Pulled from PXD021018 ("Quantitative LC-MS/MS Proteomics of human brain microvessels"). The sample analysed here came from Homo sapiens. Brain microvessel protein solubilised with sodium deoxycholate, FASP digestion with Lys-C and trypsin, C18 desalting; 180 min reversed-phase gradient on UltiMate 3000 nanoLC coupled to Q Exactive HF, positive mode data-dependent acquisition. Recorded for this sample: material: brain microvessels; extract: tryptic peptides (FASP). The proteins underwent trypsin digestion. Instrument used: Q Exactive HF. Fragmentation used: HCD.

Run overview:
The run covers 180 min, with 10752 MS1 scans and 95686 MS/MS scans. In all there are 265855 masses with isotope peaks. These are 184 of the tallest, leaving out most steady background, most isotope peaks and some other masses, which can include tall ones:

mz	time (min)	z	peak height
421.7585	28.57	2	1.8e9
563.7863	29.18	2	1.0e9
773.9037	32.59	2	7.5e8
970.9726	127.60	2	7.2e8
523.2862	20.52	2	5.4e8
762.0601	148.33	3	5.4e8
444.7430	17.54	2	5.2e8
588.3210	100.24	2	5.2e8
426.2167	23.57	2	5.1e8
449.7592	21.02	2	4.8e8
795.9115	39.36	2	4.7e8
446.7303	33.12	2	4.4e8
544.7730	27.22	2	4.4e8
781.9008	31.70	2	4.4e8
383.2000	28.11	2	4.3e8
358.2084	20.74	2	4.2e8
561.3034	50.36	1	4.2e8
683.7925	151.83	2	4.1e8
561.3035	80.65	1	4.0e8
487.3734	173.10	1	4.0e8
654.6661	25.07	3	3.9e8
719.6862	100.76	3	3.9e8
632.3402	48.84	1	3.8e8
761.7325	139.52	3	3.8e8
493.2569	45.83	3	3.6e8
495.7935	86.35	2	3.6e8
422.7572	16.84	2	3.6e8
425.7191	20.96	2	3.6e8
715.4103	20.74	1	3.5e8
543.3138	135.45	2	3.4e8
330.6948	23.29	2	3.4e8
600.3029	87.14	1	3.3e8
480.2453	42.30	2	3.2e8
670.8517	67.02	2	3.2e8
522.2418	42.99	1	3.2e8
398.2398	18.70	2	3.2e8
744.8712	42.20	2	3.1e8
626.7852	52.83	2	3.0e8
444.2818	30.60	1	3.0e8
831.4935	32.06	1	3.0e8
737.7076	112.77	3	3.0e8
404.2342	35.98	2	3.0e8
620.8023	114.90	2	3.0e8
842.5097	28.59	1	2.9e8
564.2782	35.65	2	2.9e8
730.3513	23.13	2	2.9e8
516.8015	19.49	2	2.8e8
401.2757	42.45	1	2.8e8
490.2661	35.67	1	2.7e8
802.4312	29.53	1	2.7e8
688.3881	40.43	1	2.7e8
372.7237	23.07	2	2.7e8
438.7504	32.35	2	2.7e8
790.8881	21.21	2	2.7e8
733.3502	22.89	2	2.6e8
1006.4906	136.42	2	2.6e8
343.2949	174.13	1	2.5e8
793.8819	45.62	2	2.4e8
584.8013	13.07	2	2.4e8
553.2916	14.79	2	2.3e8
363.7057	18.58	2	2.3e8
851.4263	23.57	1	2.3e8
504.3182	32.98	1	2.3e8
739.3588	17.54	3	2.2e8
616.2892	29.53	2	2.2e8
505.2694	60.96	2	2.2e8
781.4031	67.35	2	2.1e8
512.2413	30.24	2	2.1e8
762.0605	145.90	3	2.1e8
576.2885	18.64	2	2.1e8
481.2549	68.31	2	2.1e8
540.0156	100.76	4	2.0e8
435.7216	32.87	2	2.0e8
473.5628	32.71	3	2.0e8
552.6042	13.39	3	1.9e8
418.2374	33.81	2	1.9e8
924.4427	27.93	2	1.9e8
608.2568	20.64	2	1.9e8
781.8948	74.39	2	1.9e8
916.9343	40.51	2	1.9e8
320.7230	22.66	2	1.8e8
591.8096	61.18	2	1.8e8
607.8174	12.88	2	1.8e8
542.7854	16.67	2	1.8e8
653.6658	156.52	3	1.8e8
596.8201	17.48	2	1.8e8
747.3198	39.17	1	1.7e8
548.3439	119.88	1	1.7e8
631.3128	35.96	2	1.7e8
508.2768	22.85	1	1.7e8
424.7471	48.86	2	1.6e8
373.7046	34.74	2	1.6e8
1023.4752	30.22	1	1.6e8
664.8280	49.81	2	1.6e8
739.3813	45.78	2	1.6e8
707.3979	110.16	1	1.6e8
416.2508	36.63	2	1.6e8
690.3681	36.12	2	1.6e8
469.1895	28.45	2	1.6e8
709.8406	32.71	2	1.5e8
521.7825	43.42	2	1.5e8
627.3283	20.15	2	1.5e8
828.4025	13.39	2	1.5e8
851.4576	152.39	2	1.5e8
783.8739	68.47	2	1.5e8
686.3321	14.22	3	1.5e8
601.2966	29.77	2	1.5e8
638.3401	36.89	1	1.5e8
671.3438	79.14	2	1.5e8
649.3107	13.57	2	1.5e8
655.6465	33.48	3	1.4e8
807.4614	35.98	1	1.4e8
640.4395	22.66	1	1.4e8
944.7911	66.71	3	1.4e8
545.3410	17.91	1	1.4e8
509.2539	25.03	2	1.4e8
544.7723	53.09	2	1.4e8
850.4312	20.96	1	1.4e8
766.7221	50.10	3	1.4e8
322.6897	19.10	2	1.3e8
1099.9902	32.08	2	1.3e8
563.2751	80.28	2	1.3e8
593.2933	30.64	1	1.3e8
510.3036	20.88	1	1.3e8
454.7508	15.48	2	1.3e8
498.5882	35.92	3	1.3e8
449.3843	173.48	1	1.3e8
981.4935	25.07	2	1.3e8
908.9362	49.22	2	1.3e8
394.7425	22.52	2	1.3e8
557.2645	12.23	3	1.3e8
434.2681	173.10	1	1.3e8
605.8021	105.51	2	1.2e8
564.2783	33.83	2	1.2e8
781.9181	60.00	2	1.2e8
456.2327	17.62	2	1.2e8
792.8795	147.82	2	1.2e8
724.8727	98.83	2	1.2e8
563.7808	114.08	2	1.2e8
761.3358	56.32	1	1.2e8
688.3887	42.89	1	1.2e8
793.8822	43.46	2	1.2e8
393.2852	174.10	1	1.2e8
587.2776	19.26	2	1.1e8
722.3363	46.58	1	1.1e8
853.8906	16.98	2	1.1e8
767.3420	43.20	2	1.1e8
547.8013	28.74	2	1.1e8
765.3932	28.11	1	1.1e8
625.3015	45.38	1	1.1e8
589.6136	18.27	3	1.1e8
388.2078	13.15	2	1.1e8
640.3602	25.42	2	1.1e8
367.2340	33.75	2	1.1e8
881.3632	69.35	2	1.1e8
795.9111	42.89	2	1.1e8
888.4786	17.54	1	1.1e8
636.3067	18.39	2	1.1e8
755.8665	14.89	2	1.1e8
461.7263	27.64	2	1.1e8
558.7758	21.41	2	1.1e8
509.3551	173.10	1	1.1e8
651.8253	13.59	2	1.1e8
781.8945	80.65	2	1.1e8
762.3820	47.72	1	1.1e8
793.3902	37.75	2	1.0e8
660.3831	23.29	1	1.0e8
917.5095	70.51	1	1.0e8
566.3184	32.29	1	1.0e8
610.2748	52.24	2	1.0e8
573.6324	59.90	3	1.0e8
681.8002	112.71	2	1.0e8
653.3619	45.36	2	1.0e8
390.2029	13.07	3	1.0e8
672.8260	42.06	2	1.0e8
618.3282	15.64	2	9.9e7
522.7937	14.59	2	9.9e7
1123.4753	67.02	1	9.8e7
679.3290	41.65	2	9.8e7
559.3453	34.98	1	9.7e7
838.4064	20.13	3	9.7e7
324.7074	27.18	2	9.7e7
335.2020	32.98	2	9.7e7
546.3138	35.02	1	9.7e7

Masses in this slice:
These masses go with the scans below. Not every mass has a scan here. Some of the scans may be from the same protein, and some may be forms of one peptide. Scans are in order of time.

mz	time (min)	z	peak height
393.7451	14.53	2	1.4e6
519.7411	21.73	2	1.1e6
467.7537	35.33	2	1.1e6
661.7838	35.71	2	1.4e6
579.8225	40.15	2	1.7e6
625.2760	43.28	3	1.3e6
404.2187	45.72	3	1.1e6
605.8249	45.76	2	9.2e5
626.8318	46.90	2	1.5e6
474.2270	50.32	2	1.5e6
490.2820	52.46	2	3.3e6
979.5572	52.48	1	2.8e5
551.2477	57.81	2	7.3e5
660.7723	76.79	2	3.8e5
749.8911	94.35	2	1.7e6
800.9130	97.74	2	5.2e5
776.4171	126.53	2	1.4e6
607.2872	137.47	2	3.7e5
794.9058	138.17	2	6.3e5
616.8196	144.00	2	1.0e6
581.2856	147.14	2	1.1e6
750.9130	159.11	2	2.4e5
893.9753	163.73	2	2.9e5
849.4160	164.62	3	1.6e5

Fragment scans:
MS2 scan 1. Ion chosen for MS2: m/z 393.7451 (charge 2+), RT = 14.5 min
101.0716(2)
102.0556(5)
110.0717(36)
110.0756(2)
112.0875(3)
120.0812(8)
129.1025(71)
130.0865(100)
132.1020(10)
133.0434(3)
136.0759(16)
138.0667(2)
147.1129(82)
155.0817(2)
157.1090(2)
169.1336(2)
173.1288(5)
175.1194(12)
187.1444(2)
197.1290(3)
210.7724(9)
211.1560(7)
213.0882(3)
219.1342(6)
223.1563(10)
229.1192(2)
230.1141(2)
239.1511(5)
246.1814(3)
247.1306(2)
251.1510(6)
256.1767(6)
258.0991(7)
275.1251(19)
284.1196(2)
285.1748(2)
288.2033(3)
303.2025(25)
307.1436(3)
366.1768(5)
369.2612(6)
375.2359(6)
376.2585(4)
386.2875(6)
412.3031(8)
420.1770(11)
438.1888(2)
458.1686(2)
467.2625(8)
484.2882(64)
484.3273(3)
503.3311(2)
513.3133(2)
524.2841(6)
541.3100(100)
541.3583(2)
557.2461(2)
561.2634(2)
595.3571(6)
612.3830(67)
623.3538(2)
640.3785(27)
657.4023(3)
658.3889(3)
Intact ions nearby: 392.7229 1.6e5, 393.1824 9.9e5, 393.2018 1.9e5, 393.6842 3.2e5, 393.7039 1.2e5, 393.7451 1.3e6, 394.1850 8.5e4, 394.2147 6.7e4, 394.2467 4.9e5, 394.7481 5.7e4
Best match: RVLDGVK
Probability: 0.95
Source protein: Utrophin (UTRN, P46939)
Marked peaks:
112.09: immonium R-NH3
129.10: y1-H2O
130.09: y1-NH3
147.11: y1
229.12: int LD
239.15: b2-NH3
246.18: y2
256.18: b2
303.20: y3
369.26: b3
467.26: b4-NH3
484.29: b4
513.31: a5
524.28: b5-NH3
541.31: b5
612.38: a6
623.35: b6-NH3
640.38: b6

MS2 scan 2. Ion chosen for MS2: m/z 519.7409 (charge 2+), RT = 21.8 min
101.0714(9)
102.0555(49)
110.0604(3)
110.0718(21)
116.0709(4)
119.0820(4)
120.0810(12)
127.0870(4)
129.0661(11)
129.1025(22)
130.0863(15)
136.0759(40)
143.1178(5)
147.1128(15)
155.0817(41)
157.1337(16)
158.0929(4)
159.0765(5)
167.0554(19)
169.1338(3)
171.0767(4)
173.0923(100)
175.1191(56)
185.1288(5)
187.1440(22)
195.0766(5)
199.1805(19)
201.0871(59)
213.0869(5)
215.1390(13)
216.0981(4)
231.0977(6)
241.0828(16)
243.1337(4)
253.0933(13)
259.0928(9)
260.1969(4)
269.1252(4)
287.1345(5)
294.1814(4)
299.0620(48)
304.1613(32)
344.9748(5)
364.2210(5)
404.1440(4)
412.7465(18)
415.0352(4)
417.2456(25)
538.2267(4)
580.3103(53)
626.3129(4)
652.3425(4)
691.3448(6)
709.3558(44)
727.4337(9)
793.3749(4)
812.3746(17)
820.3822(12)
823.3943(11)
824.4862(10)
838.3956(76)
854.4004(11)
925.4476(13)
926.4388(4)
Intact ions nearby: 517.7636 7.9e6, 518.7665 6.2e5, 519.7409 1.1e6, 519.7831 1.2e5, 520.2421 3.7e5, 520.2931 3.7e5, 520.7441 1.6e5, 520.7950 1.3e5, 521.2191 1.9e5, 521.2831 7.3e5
Best match: AEEEYLER
Probability: 0.99
Source protein: Utrophin (UTRN, P46939) (or a close relative)
Marked peaks:
102.06: immonium E
136.08: immonium Y
158.09: y1-NH3
173.09: a2
175.12: y1
201.09: b2
215.14: int LE-CO
231.10: int EE-CO
241.08: int EE-H2O
243.13: int LE
259.09: int EE
287.13: y2-NH3
304.16: y2
417.25: y3
580.31: y4
691.34: y5-H2O
709.36: y5
820.38: y6-H2O
838.40: y6

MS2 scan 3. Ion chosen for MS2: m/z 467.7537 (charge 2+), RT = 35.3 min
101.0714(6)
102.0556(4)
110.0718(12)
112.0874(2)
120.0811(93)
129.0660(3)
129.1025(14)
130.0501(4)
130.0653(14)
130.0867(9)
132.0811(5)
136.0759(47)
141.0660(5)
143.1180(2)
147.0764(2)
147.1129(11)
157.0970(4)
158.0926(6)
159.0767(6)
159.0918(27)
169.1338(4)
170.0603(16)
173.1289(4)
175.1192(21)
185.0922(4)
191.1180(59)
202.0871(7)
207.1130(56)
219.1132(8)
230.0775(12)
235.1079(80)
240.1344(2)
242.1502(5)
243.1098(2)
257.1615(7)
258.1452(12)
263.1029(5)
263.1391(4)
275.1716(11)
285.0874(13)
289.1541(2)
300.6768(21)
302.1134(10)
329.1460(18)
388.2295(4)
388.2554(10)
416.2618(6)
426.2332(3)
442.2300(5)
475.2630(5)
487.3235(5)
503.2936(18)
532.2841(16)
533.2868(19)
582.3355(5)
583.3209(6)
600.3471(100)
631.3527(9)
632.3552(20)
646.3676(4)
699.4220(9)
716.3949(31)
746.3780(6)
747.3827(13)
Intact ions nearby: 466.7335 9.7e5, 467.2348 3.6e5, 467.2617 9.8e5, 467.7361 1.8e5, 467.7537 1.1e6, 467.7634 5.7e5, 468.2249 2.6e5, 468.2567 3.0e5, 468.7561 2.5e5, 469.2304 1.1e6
Best match: AFDNVLQK
Probability: 0.80
Could also be: something unlisted (0.20)
Source protein: Utrophin (UTRN, P46939), if the peptide is right
Marked peaks:
101.07: immonium Q
120.08: immonium F
129.10: y1-H2O
130.09: y1-NH3
147.11: y1
191.12: a2
219.11: b2
257.16: y2-H2O
258.15: y2-NH3
275.17: y2
329.15: int DNV
388.26: y3
442.23: int DNVL
487.32: y4
716.39: y6

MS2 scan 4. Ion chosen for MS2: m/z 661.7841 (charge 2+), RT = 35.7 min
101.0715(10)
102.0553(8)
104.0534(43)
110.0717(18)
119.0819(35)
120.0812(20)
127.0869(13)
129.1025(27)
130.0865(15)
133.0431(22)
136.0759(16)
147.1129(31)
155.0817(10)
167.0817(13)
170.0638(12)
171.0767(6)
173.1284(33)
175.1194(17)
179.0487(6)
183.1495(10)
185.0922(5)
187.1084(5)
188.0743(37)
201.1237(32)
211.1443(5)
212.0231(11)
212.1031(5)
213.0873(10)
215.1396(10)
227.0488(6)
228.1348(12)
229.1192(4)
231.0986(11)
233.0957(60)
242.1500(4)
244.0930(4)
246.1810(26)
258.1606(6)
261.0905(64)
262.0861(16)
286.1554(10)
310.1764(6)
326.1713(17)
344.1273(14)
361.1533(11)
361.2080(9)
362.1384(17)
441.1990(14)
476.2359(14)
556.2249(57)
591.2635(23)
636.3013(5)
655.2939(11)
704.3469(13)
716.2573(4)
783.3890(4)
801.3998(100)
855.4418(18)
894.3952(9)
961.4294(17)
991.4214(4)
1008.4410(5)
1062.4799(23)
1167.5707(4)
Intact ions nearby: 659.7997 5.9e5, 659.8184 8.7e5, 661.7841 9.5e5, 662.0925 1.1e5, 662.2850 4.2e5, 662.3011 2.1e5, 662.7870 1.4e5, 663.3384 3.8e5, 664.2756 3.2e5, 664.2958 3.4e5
Best match: METC[+57.0215]PLDDDVK
Probability: 0.99
Source protein: Utrophin (UTRN, P46939)
Marked peaks:
102.06: immonium E
104.05: immonium M
129.10: y1-H2O
130.09: y1-NH3
133.04: immonium C(cam)
147.11: y1
183.15: int PL-CO
201.12: int LD-CO
211.14: int PL
213.09: int ET-H2O
229.12: int LD
231.10: int ET
233.10: a2
246.18: y2
261.09: b2
262.09: int TC[+57.0215]
326.17: int PLD
344.13: b3-H2O
361.21: y3
362.14: b3
441.20: int PLDD
476.24: y4
556.22: int PLDDD
591.26: y5
655.29: int PLDDDV
704.35: y6
783.39: y7-H2O
801.40: y7
961.43: y8
1062.48: y9

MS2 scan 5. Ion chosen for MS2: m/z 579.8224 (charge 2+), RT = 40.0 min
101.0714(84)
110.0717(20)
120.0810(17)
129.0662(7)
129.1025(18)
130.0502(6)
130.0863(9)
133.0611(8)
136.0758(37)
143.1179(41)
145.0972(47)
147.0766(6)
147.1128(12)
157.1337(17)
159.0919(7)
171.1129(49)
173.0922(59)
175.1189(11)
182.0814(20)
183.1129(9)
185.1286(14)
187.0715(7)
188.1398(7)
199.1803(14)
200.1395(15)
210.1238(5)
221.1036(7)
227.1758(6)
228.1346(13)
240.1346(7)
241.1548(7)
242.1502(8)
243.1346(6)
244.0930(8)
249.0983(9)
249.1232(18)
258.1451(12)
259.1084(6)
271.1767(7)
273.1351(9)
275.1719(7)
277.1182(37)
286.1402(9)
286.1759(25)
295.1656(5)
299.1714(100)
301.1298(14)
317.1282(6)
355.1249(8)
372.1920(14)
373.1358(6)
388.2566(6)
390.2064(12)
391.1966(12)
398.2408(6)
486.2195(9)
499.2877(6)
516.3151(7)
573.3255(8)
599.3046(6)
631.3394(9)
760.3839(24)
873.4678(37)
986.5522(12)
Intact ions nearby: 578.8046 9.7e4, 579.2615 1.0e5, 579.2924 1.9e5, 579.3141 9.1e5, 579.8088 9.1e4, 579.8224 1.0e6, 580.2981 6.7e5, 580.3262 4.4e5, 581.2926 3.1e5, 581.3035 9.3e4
Best match: TAILEDQLQK
Probability: 0.99
Source protein: Utrophin (UTRN, P46939)
Marked peaks:
101.07: immonium Q
129.10: y1-H2O
130.09: y1-NH3
145.10: a2
147.11: y1
173.09: b2
258.15: y2-NH3
275.17: y2
286.18: b3
355.12: int EDQ-H2O
373.14: int EDQ
388.26: y3
486.22: int LEDQ
499.29: y4-NH3
516.32: y4
631.34: y5
760.38: y6
873.47: y7
986.55: y8

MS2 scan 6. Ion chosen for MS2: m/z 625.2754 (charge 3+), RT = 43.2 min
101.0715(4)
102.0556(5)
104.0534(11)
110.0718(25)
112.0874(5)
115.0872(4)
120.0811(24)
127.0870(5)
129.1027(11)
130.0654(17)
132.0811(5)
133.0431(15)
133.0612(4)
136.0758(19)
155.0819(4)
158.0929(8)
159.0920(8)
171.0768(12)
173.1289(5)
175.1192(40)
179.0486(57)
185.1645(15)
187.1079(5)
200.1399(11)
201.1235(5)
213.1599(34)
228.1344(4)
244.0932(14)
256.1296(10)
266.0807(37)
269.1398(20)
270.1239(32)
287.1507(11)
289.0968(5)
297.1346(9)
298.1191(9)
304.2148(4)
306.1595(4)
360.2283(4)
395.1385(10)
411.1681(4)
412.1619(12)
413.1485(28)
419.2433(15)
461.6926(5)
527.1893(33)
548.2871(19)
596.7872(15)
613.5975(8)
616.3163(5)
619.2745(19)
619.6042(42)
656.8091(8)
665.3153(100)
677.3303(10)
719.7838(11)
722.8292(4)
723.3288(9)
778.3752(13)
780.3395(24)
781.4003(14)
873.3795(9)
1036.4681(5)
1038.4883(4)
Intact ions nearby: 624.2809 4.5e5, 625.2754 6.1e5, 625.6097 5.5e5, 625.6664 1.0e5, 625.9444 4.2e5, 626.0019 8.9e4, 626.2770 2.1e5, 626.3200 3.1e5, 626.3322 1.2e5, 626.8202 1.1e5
Best match: QWDDHREETEELMR
Probability: 0.99
Source protein: Utrophin (UTRN, P46939)
Marked peaks:
101.07: a1
102.06: immonium E
104.05: immonium M
110.07: immonium H
112.09: immonium R-NH3
158.09: y1-NH3
159.09: immonium W
175.12: y1
287.15: a2
297.13: b2-H2O
298.12: b2-NH3
306.16: y2
411.17: b6-NH3^2
412.16: b3-H2O
413.15: b3-NH3
419.24: y3
527.19: b4-H2O
548.29: y4
596.79: y9^2
619.27: prec-H2O^3
619.60: prec-NH3^3
665.32: y10^2
677.33: y5
719.78: b11-NH3^2
722.83: y11^2
778.38: y6
780.34: y12^2
873.38: y13^2
1036.47: y8

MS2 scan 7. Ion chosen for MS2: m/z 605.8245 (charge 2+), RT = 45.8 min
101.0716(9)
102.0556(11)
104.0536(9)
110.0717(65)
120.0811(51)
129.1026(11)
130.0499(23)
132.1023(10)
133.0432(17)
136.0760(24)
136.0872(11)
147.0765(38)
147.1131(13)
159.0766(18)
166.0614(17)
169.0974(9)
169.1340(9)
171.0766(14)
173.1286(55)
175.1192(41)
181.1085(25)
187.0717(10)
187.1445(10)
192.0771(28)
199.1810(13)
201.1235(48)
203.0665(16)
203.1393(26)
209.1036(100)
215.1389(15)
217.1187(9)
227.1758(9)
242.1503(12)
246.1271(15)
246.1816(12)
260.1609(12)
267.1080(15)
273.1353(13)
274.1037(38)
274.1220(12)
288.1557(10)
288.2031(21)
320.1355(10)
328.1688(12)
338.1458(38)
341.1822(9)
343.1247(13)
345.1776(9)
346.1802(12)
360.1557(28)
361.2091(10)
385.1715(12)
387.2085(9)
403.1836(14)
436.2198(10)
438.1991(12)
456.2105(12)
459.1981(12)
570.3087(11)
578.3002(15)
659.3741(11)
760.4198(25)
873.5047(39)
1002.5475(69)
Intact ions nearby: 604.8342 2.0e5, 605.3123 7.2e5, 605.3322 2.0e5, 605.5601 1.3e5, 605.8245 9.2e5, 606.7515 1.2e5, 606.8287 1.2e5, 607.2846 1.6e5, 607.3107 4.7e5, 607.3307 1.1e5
Best match: AHELTLEELR
Probability: 0.99
Source protein: Utrophin (UTRN, P46939)
Marked peaks:
102.06: immonium E
110.07: immonium H
175.12: y1
181.11: a2
209.10: b2
288.20: y2
320.14: b3-H2O
338.15: b3
570.31: y9^2
659.37: y5
760.42: y6
873.50: y7
1002.55: y8

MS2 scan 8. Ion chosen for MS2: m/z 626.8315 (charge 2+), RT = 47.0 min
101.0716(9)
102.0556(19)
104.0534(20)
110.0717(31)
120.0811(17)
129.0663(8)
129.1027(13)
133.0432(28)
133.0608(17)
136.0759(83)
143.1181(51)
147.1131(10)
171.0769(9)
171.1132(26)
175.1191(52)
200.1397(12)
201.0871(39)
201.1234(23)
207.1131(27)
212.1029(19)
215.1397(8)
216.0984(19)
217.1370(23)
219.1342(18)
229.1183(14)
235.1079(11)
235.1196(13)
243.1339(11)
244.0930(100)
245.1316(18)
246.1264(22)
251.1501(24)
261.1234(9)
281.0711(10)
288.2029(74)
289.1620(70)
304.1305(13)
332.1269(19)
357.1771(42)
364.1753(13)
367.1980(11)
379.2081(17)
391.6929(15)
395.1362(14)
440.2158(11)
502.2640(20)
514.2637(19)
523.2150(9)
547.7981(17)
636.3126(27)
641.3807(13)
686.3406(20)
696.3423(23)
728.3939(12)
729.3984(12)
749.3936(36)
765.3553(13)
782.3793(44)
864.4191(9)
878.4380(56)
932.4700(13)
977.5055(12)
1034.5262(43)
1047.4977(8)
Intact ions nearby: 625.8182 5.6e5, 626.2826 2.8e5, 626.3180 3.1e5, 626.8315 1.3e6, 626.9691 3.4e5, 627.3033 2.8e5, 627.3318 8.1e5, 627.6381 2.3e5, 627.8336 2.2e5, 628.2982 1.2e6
Best match: IHQQELEVGIS
Probability: 0.99
Source protein: Utrophin (UTRN, P46939)
Marked peaks:
101.07: immonium Q
102.06: immonium E
110.07: immonium H
201.12: y2-H2O
219.13: y2
251.15: b2
379.21: b3
636.31: b5
749.39: b6
878.44: b7
977.51: b8
1034.53: b9

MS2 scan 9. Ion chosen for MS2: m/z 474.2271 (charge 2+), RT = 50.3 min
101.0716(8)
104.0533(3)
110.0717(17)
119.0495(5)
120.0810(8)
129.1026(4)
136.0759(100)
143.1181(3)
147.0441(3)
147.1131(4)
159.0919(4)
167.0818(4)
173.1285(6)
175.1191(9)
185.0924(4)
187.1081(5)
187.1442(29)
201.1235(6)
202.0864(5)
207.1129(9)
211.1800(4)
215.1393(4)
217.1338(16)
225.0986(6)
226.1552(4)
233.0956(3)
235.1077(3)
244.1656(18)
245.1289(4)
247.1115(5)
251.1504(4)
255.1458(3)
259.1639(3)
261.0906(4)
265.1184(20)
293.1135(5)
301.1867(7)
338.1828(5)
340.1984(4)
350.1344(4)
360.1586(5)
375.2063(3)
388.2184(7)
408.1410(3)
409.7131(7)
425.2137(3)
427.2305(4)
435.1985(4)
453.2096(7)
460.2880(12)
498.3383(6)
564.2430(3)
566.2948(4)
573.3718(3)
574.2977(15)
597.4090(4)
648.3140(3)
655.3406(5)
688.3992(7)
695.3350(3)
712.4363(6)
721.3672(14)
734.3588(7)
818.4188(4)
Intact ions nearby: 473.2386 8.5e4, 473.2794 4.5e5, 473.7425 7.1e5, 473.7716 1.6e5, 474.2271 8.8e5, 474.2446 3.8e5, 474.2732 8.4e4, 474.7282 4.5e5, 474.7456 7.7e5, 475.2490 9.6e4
Best match: YEDLSHLA
Probability: 0.40
Could also be: something unlisted (0.60)
Source protein: Utrophin (UTRN, P46939), if the peptide is right
Marked peaks:
110.07: immonium H
136.08: immonium Y
265.12: a2
293.11: b2
338.18: int LSH
340.20: y3
408.14: b3
427.23: y4
453.21: int DLSH
655.34: y6

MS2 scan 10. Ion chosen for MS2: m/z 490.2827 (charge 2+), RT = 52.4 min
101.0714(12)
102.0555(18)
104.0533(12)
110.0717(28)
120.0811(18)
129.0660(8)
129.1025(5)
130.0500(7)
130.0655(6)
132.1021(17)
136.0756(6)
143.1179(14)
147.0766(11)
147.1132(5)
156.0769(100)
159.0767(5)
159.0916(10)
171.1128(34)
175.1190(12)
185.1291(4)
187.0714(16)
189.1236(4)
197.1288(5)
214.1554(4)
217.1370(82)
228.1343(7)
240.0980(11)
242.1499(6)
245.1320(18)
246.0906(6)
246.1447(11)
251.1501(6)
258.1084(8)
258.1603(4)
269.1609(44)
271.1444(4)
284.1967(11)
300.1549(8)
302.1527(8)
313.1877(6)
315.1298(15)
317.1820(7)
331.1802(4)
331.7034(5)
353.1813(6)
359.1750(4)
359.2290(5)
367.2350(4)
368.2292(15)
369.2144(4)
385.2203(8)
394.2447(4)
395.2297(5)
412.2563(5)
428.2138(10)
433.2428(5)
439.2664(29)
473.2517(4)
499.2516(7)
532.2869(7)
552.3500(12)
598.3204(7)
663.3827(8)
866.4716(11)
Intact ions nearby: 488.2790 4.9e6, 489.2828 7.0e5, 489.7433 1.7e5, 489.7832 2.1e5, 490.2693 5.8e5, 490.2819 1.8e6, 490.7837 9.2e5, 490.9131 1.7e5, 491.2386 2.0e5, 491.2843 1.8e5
Best match: LGEQIAVIH
Probability: 0.99
Source protein: Utrophin (UTRN, P46939)
Marked peaks:
101.07: immonium Q
102.06: immonium E
110.07: immonium H
143.12: a2
156.08: y1
171.11: b2
251.15: y2-H2O
269.16: y2
284.20: int IAV
300.15: b3
313.19: int QIA
315.13: int GEQ
368.23: y3
412.26: int QIAV
428.21: b4
439.27: y4
552.35: y5
663.38: y6-NH3
866.47: y8

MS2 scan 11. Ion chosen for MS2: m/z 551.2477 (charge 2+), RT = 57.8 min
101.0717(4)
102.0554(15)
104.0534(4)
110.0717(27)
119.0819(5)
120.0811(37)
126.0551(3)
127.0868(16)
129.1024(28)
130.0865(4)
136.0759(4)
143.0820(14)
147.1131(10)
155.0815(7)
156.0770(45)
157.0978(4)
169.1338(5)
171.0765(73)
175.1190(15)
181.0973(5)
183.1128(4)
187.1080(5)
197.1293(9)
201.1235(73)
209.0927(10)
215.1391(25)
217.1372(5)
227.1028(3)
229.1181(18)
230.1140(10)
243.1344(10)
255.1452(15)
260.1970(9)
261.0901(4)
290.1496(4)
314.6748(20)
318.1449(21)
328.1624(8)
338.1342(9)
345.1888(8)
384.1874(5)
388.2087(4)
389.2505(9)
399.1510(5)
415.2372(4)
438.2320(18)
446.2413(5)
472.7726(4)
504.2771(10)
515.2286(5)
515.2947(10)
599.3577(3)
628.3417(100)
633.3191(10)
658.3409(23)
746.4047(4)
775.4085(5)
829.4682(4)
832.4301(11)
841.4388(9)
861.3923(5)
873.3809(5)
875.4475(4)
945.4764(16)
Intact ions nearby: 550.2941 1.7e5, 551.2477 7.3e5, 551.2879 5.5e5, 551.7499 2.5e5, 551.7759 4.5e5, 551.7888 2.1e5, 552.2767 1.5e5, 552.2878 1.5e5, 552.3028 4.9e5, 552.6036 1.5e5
Best match: DLTQEMEVH
Probability: 0.70
Could also be: something unlisted (0.30)
Source protein: Utrophin (UTRN, P46939), if the peptide is right
Marked peaks:
101.07: immonium Q
102.06: immonium E
104.05: immonium M
110.07: immonium H
156.08: y1
201.12: a2
229.12: b2
255.15: y2
384.19: y3
515.23: y4
873.38: y7

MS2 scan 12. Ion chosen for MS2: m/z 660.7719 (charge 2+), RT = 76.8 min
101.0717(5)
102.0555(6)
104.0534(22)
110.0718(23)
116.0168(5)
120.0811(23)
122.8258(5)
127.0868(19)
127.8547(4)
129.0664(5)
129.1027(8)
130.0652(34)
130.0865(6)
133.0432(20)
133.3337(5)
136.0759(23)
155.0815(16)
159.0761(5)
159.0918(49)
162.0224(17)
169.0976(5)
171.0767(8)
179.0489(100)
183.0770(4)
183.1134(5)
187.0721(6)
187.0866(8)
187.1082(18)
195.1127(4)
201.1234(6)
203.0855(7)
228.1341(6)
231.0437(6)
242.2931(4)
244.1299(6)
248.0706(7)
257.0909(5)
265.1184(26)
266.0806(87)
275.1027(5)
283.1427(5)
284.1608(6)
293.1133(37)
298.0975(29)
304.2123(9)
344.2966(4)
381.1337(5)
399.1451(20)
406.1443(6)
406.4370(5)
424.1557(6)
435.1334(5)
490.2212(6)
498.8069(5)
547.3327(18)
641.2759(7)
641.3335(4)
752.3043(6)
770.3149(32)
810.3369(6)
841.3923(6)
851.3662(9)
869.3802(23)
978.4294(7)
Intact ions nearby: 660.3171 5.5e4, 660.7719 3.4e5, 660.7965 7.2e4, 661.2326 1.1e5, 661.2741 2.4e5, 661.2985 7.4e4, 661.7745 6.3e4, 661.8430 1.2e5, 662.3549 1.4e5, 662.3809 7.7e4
Best match: C[+57.0215]HTLEEVWSC[+57.0215]
Probability: 0.99
Source protein: Utrophin (UTRN, P46939)
Marked peaks:
102.06: immonium E
110.07: immonium H
133.04: a1
159.09: immonium W
179.05: y1
248.07: y2-H2O
266.08: y2
298.10: b2
381.13: b3-H2O
399.15: b3
641.28: b5
752.30: b6-H2O
770.31: b6
841.39: a7
851.37: b7-H2O
869.38: b7

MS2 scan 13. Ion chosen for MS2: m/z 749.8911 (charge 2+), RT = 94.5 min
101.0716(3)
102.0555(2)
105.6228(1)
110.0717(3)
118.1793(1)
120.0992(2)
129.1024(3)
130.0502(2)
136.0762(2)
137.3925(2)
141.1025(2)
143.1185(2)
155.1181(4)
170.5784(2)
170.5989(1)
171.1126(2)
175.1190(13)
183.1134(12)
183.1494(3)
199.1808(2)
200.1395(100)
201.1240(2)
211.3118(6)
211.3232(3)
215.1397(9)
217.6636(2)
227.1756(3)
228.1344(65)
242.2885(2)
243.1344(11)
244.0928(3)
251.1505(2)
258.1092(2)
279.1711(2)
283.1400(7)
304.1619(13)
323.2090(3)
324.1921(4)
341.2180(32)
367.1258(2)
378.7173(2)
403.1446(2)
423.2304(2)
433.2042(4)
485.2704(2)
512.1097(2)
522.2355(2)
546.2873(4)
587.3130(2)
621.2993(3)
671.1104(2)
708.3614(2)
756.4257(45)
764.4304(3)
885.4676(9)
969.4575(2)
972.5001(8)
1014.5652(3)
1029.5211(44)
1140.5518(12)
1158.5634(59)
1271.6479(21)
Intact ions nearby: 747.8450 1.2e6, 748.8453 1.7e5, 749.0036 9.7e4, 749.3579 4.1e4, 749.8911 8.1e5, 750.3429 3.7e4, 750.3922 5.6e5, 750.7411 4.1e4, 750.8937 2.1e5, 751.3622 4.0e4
Best match: NLIEGSEPILEER
Probability: 0.99
Source protein: Utrophin (UTRN, P46939)
Marked peaks:
102.06: immonium E
175.12: y1
199.18: int LI-CO
200.14: a2
215.14: int IE-CO
227.18: int LI
228.13: b2
243.13: int IE
304.16: y2
323.21: b3-H2O
324.19: b3-NH3
341.22: b3
378.72: y6^2
403.14: int EGSE
433.20: y3
546.29: y4
756.43: y6
885.47: y7
972.50: y8
1029.52: y9
1140.55: y10-H2O
1158.56: y10
1271.65: y11

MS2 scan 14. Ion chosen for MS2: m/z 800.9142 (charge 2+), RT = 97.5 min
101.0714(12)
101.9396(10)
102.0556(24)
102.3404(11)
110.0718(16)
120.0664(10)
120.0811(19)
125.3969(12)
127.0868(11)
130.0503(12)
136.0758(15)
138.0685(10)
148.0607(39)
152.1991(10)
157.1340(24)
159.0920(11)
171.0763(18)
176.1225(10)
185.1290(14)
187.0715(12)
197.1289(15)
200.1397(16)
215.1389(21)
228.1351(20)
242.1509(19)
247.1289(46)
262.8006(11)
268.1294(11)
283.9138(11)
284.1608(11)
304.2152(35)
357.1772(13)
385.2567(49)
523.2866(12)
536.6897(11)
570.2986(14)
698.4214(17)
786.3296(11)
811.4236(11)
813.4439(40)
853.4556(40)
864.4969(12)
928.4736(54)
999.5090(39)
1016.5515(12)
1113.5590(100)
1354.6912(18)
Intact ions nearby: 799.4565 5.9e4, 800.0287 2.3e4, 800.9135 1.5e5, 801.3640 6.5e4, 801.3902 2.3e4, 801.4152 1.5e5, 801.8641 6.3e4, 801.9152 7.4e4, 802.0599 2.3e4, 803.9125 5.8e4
Best match: RLVSELDDANLQVE
Probability: 0.99
Source protein: Utrophin (UTRN, P46939)
Marked peaks:
101.07: immonium Q
102.06: immonium E
130.05: y1-H2O
148.06: y1
247.13: y2
357.18: y3-H2O
698.42: b6
813.44: b7
928.47: b8
999.51: b9
1113.56: b10
1354.69: b12

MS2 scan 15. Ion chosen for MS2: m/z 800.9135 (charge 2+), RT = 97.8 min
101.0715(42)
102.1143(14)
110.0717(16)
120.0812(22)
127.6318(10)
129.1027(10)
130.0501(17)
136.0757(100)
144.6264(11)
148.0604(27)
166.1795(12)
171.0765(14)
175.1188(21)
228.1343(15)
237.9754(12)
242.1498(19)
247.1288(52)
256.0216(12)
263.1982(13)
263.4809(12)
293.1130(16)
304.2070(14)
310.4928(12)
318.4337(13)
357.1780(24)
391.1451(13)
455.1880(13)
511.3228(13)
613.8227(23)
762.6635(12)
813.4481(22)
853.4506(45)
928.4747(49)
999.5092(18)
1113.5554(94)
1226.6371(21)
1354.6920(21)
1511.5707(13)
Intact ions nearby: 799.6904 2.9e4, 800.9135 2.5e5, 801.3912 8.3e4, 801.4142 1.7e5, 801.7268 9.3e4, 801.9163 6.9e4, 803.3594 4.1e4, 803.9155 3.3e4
The same precursor as scan 14 and at about the same time. Recurring here: scan 14's b7, b8, b9, b10, b12, y1 and y2.
Best match: RLVSELDDANLQVE
Probability: 0.99
Source protein: Utrophin (UTRN, P46939)
Marked peaks:
101.07: immonium Q
130.05: y1-H2O
148.06: y1
228.13: int NL
242.15: int LQ
247.13: y2
357.18: y3-H2O
613.82: b11^2
813.45: b7
928.47: b8
999.51: b9
1113.56: b10
1226.64: b11
1354.69: b12

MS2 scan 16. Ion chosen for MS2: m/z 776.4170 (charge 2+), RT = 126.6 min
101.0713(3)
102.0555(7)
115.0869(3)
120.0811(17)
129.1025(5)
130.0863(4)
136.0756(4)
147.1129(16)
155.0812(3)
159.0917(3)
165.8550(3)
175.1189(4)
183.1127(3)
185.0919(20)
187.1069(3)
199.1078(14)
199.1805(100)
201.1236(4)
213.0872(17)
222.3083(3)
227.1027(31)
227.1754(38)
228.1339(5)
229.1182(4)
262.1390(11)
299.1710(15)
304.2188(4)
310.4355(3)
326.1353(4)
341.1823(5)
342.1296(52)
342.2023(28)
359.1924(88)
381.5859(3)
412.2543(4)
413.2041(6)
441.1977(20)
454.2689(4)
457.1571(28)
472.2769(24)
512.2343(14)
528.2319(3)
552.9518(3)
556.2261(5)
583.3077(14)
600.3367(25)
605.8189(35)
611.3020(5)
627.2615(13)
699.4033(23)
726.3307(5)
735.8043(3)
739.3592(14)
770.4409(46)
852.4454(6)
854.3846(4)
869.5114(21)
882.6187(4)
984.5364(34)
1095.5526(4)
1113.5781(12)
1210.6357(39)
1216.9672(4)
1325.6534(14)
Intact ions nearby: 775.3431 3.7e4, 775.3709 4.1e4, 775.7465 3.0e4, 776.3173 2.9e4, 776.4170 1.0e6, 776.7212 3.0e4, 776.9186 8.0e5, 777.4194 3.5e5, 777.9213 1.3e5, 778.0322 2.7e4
Best match: LLDPEDVAVQLPDK
Probability: 0.99
Source protein: Utrophin (UTRN, P46939)
Marked peaks:
101.07: immonium Q
102.06: immonium E
129.10: y1-H2O
130.09: y1-NH3
147.11: y1
185.09: int DP-CO
199.11: int PE-CO
199.18: a2
201.12: int LD-CO
213.09: int DP
227.10: int PE
227.18: b2
228.13: int VQ
229.12: int LD
262.14: y2
299.17: int AVQ
341.18: y3-H2O
342.13: int DPE
342.20: b3
359.19: y3
412.25: int AVQL
441.20: int PEDV
454.27: y4-H2O
457.16: int DPED
472.28: y4
512.23: int PEDVA
583.31: y5-NH3
600.34: y5
605.82: y11^2
611.30: int PEDVAV
699.40: y6
770.44: y7
869.51: y8
984.54: y9
1113.58: y10
1210.64: y11
1325.65: y12

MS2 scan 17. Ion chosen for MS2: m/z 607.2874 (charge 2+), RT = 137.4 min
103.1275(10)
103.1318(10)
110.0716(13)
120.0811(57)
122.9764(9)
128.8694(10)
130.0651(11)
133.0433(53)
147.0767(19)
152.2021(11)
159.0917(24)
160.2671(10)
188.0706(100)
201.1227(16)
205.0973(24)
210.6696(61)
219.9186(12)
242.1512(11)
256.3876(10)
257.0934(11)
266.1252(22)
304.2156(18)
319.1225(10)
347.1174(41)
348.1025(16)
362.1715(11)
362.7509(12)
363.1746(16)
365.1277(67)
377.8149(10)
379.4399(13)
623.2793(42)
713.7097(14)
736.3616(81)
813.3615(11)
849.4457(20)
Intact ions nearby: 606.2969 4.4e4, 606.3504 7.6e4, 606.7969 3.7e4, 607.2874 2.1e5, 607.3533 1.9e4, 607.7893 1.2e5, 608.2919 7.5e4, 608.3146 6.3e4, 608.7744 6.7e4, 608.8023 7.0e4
Best match: HQLDEIIC[+57.0215]W
Probability: 0.99
Source protein: Utrophin (UTRN, P46939)
Marked peaks:
110.07: immonium H
133.04: immonium C(cam)
159.09: immonium W
205.10: y1
266.13: b2
347.12: y2-H2O
365.13: y2
623.28: b5
736.36: b6
849.45: b7

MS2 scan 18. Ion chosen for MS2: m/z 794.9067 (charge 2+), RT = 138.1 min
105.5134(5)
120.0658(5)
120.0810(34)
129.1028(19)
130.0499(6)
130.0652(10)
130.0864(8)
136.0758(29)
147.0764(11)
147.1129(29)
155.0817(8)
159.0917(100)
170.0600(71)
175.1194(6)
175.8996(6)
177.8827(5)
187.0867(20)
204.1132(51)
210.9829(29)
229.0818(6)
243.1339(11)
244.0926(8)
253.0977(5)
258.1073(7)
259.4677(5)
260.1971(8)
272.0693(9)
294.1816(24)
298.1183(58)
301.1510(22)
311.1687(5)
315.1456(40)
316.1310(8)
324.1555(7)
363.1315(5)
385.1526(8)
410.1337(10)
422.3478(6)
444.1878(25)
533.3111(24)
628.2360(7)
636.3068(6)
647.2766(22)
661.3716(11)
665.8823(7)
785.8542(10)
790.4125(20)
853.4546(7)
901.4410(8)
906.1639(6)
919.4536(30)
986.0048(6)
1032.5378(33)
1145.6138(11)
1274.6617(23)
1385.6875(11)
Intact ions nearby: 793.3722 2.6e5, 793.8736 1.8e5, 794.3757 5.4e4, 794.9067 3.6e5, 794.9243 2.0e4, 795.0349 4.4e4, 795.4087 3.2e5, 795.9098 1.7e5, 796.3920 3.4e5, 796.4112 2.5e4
Best match: WQELLEEQC[+57.0215]LLK
Probability: 0.99
Source protein: Utrophin (UTRN, P46939)
Marked peaks:
129.10: y1-H2O
130.09: y1-NH3
147.11: y1
159.09: immonium W
243.13: int EL
258.11: int QE
260.20: y2
298.12: b2-NH3
315.15: b2
444.19: b3
533.31: y4
661.37: y5
790.41: y6
901.44: y7-H2O
919.45: y7
1032.54: y8
1145.61: y9
1274.66: y10
1385.69: y11-NH3

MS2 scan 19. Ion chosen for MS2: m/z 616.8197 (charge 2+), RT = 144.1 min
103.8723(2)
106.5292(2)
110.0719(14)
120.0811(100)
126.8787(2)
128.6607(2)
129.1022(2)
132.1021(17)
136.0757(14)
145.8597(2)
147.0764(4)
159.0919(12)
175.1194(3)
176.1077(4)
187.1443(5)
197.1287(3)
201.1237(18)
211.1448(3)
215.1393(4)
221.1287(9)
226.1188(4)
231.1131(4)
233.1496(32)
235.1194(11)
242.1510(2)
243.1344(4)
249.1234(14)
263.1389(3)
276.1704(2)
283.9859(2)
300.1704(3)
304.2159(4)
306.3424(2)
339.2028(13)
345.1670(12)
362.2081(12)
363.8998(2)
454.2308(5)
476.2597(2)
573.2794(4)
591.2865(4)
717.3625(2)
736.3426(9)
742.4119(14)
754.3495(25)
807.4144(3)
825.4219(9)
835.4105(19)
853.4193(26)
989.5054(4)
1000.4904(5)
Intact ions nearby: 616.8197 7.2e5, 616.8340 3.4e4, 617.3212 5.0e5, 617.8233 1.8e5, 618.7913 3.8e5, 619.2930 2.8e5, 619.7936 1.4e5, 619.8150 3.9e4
Best match: HPQLDYVFTL
Probability: 0.99
Source protein: Utrophin (UTRN, P46939)
Marked peaks:
110.07: immonium H
120.08: immonium F
132.10: y1
136.08: immonium Y
215.14: y2-H2O
221.13: int FT-CO
226.12: int PQ
231.11: int FT-H2O
233.15: y2
235.12: b2
242.15: int QL
249.12: int FT
263.14: int YV
339.20: int PQL
345.17: b3-H2O
362.21: y3-H2O
454.23: int PQLD
476.26: b4
573.28: b5-H2O
591.29: b5
736.34: b6-H2O
754.35: b6
825.42: a7
835.41: b7-H2O
853.42: b7
1000.49: b8

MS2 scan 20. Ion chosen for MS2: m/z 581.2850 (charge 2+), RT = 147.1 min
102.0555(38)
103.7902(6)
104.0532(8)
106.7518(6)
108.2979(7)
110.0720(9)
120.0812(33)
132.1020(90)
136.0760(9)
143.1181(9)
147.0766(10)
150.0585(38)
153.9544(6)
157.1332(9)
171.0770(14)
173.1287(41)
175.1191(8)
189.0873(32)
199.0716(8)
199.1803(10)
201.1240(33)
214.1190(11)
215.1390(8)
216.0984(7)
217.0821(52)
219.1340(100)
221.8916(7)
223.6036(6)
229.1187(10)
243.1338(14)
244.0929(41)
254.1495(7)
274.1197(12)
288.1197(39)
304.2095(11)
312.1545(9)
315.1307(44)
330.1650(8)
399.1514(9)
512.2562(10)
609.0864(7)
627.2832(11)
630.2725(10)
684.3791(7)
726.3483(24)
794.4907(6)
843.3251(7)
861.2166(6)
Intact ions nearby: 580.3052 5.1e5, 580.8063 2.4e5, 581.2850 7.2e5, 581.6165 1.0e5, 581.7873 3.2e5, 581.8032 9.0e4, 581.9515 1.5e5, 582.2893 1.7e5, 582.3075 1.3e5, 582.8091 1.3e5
Best match: TDAVNEALESL
Probability: 0.99
Source protein: Utrophin (UTRN, P46939)
Marked peaks:
102.06: immonium E
132.10: y1
189.09: a2
199.07: b2-H2O
201.12: y2-H2O
214.12: int VN
215.14: int LE-CO
216.10: int NE-CO
217.08: b2
219.13: y2
243.13: int LE
244.09: int NE
288.12: b3
315.13: int NEA
330.17: y3-H2O
630.27: b6

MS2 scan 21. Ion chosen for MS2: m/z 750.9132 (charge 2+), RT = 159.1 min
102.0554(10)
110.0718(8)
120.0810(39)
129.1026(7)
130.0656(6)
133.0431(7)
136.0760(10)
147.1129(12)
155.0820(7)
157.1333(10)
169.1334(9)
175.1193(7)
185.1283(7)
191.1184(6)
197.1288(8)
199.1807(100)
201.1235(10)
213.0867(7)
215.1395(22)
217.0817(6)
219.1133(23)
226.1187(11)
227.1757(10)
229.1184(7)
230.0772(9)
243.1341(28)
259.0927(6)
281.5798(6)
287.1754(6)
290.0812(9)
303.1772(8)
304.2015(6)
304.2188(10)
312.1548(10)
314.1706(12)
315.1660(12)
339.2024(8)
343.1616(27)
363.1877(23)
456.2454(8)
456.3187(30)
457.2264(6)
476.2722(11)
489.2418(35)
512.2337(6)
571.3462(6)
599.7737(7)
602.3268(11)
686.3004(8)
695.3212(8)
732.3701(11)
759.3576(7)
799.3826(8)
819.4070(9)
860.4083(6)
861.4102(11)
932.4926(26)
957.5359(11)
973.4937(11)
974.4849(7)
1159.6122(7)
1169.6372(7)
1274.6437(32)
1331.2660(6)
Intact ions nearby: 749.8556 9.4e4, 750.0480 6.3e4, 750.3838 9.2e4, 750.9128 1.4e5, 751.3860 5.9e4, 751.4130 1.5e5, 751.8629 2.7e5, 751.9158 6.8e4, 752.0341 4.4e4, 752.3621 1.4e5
Best match: LIDGGILDDIISEK
Probability: 0.99
Source protein: Utrophin (UTRN, P46939)
Marked peaks:
102.06: immonium E
129.10: y1-H2O
147.11: y1
199.18: a2
227.18: b2
230.08: int DGG
343.16: int IDGG
363.19: y3
456.25: b5
457.23: int ILDD
476.27: y4
571.35: y5-H2O
819.41: y7
932.49: y8
1159.61: y11
1274.64: y12

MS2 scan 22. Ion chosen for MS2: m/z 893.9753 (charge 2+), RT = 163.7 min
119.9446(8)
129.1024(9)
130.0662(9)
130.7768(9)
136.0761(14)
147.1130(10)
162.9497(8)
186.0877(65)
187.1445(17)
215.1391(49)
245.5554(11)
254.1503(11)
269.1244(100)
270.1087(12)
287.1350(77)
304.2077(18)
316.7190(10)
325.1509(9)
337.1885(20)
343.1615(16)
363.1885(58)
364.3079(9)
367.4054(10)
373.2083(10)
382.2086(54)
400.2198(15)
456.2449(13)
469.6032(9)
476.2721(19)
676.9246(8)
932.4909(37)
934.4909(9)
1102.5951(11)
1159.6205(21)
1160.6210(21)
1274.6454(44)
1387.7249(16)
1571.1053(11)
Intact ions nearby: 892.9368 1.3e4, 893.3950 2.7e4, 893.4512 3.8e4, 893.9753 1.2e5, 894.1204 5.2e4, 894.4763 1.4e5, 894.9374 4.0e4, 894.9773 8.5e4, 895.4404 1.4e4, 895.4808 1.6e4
Compared with scan 21, this peptide measures about 286.12 Da heavier. Shared peaks include that scan's y1, y3, y4, y8, y11 and y12.
Best match: GQTLIDGGILDDIISEK
Probability: 0.99
Source protein: Utrophin (UTRN, P46939)
Marked peaks:
129.10: y1-H2O
147.11: y1
186.09: b2
187.14: int TL-CO
215.14: int TL
269.12: b3-H2O
270.11: b3-NH3
287.14: b3
343.16: int IDGG
363.19: y3
382.21: b4-H2O
400.22: b4
476.27: y4
932.49: y8
1102.60: y10
1159.62: y11
1160.62: y11+i
1274.65: y12
1387.72: y13

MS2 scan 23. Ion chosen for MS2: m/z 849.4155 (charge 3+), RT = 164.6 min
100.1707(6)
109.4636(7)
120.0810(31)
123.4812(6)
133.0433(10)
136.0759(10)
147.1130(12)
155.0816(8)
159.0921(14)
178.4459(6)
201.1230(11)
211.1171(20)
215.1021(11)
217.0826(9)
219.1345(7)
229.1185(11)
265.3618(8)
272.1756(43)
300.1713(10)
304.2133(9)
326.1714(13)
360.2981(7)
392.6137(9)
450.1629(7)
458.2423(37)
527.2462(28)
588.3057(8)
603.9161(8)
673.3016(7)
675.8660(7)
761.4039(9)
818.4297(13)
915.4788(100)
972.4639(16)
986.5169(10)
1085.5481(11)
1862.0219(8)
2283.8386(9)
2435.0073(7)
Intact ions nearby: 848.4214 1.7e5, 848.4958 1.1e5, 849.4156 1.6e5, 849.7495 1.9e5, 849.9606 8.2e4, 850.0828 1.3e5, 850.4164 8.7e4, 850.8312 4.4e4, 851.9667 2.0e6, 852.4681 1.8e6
Best match: WITEAEELLVDTC[+57.0215]APGGSLDLEK
Probability: 0.90
Source protein: Utrophin (UTRN, P46939)
Marked peaks:
133.04: immonium C(cam)
147.11: y1
155.08: int PG
159.09: immonium W
201.12: int SL
215.10: int VD
217.08: int DT
229.12: int LD
272.18: a2
300.17: b2
458.24: y9^2
527.25: int PGGSLD
673.30: y13-NH3^2
761.40: y7
818.43: y8
915.48: y9
972.46: b8
986.52: y10
1085.55: b9

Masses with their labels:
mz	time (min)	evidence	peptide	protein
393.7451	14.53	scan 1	RVLDGVK	UTRN
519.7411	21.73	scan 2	AEEEYLER	UTRN (or a close relative)
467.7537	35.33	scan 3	AFDNVLQK (uncertain)	UTRN, if the peptide is right
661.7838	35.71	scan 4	METC[+57.0215]PLDDDVK	UTRN
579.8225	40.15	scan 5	TAILEDQLQK	UTRN
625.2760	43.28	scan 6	QWDDHREETEELMR	UTRN
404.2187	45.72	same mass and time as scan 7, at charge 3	AHELTLEELR	UTRN
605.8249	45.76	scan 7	AHELTLEELR	UTRN
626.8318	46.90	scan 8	IHQQELEVGIS	UTRN
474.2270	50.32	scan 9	YEDLSHLA (only a guess)	UTRN, if the peptide is right
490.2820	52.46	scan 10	LGEQIAVIH	UTRN
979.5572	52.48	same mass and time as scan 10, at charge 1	LGEQIAVIH	UTRN
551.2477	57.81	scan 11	DLTQEMEVH (uncertain)	UTRN, if the peptide is right
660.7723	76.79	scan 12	C[+57.0215]HTLEEVWSC[+57.0215]	UTRN
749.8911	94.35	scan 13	NLIEGSEPILEER	UTRN
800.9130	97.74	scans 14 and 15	RLVSELDDANLQVE	UTRN
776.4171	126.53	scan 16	LLDPEDVAVQLPDK	UTRN
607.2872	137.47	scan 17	HQLDEIIC[+57.0215]W	UTRN
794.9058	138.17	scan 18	WQELLEEQC[+57.0215]LLK	UTRN
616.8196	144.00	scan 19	HPQLDYVFTL	UTRN
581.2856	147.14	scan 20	TDAVNEALESL	UTRN
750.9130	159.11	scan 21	LIDGGILDDIISEK	UTRN
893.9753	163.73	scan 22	GQTLIDGGILDDIISEK	UTRN
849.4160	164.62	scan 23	WITEAEELLVDTC[+57.0215]APGGSLDLEK	UTRN

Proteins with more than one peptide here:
- Scans 1, 2, 4, 5, 6, 7, 8, 10, 12, 13, 14, 15, 16, 17, 18, 19, 20, 21, 22 and 23: 19 peptides of Utrophin (UTRN, P46939). These scans cover residues 227-240, 444-454, 496-505, 531-542, 1144-1151, 1225-1234, 1266-1276, 1294-1310, 1386-1395, 1449-1455, 1613-1625, 1692-1705, 1920-1928, 1991-2013, 2016-2026, 2091-2099, 2280-2289 and 2340-2353 of its 3433 residues. 1 of the peptides could also come from a close relative. Scans 3, 9 and 11 may belong here too.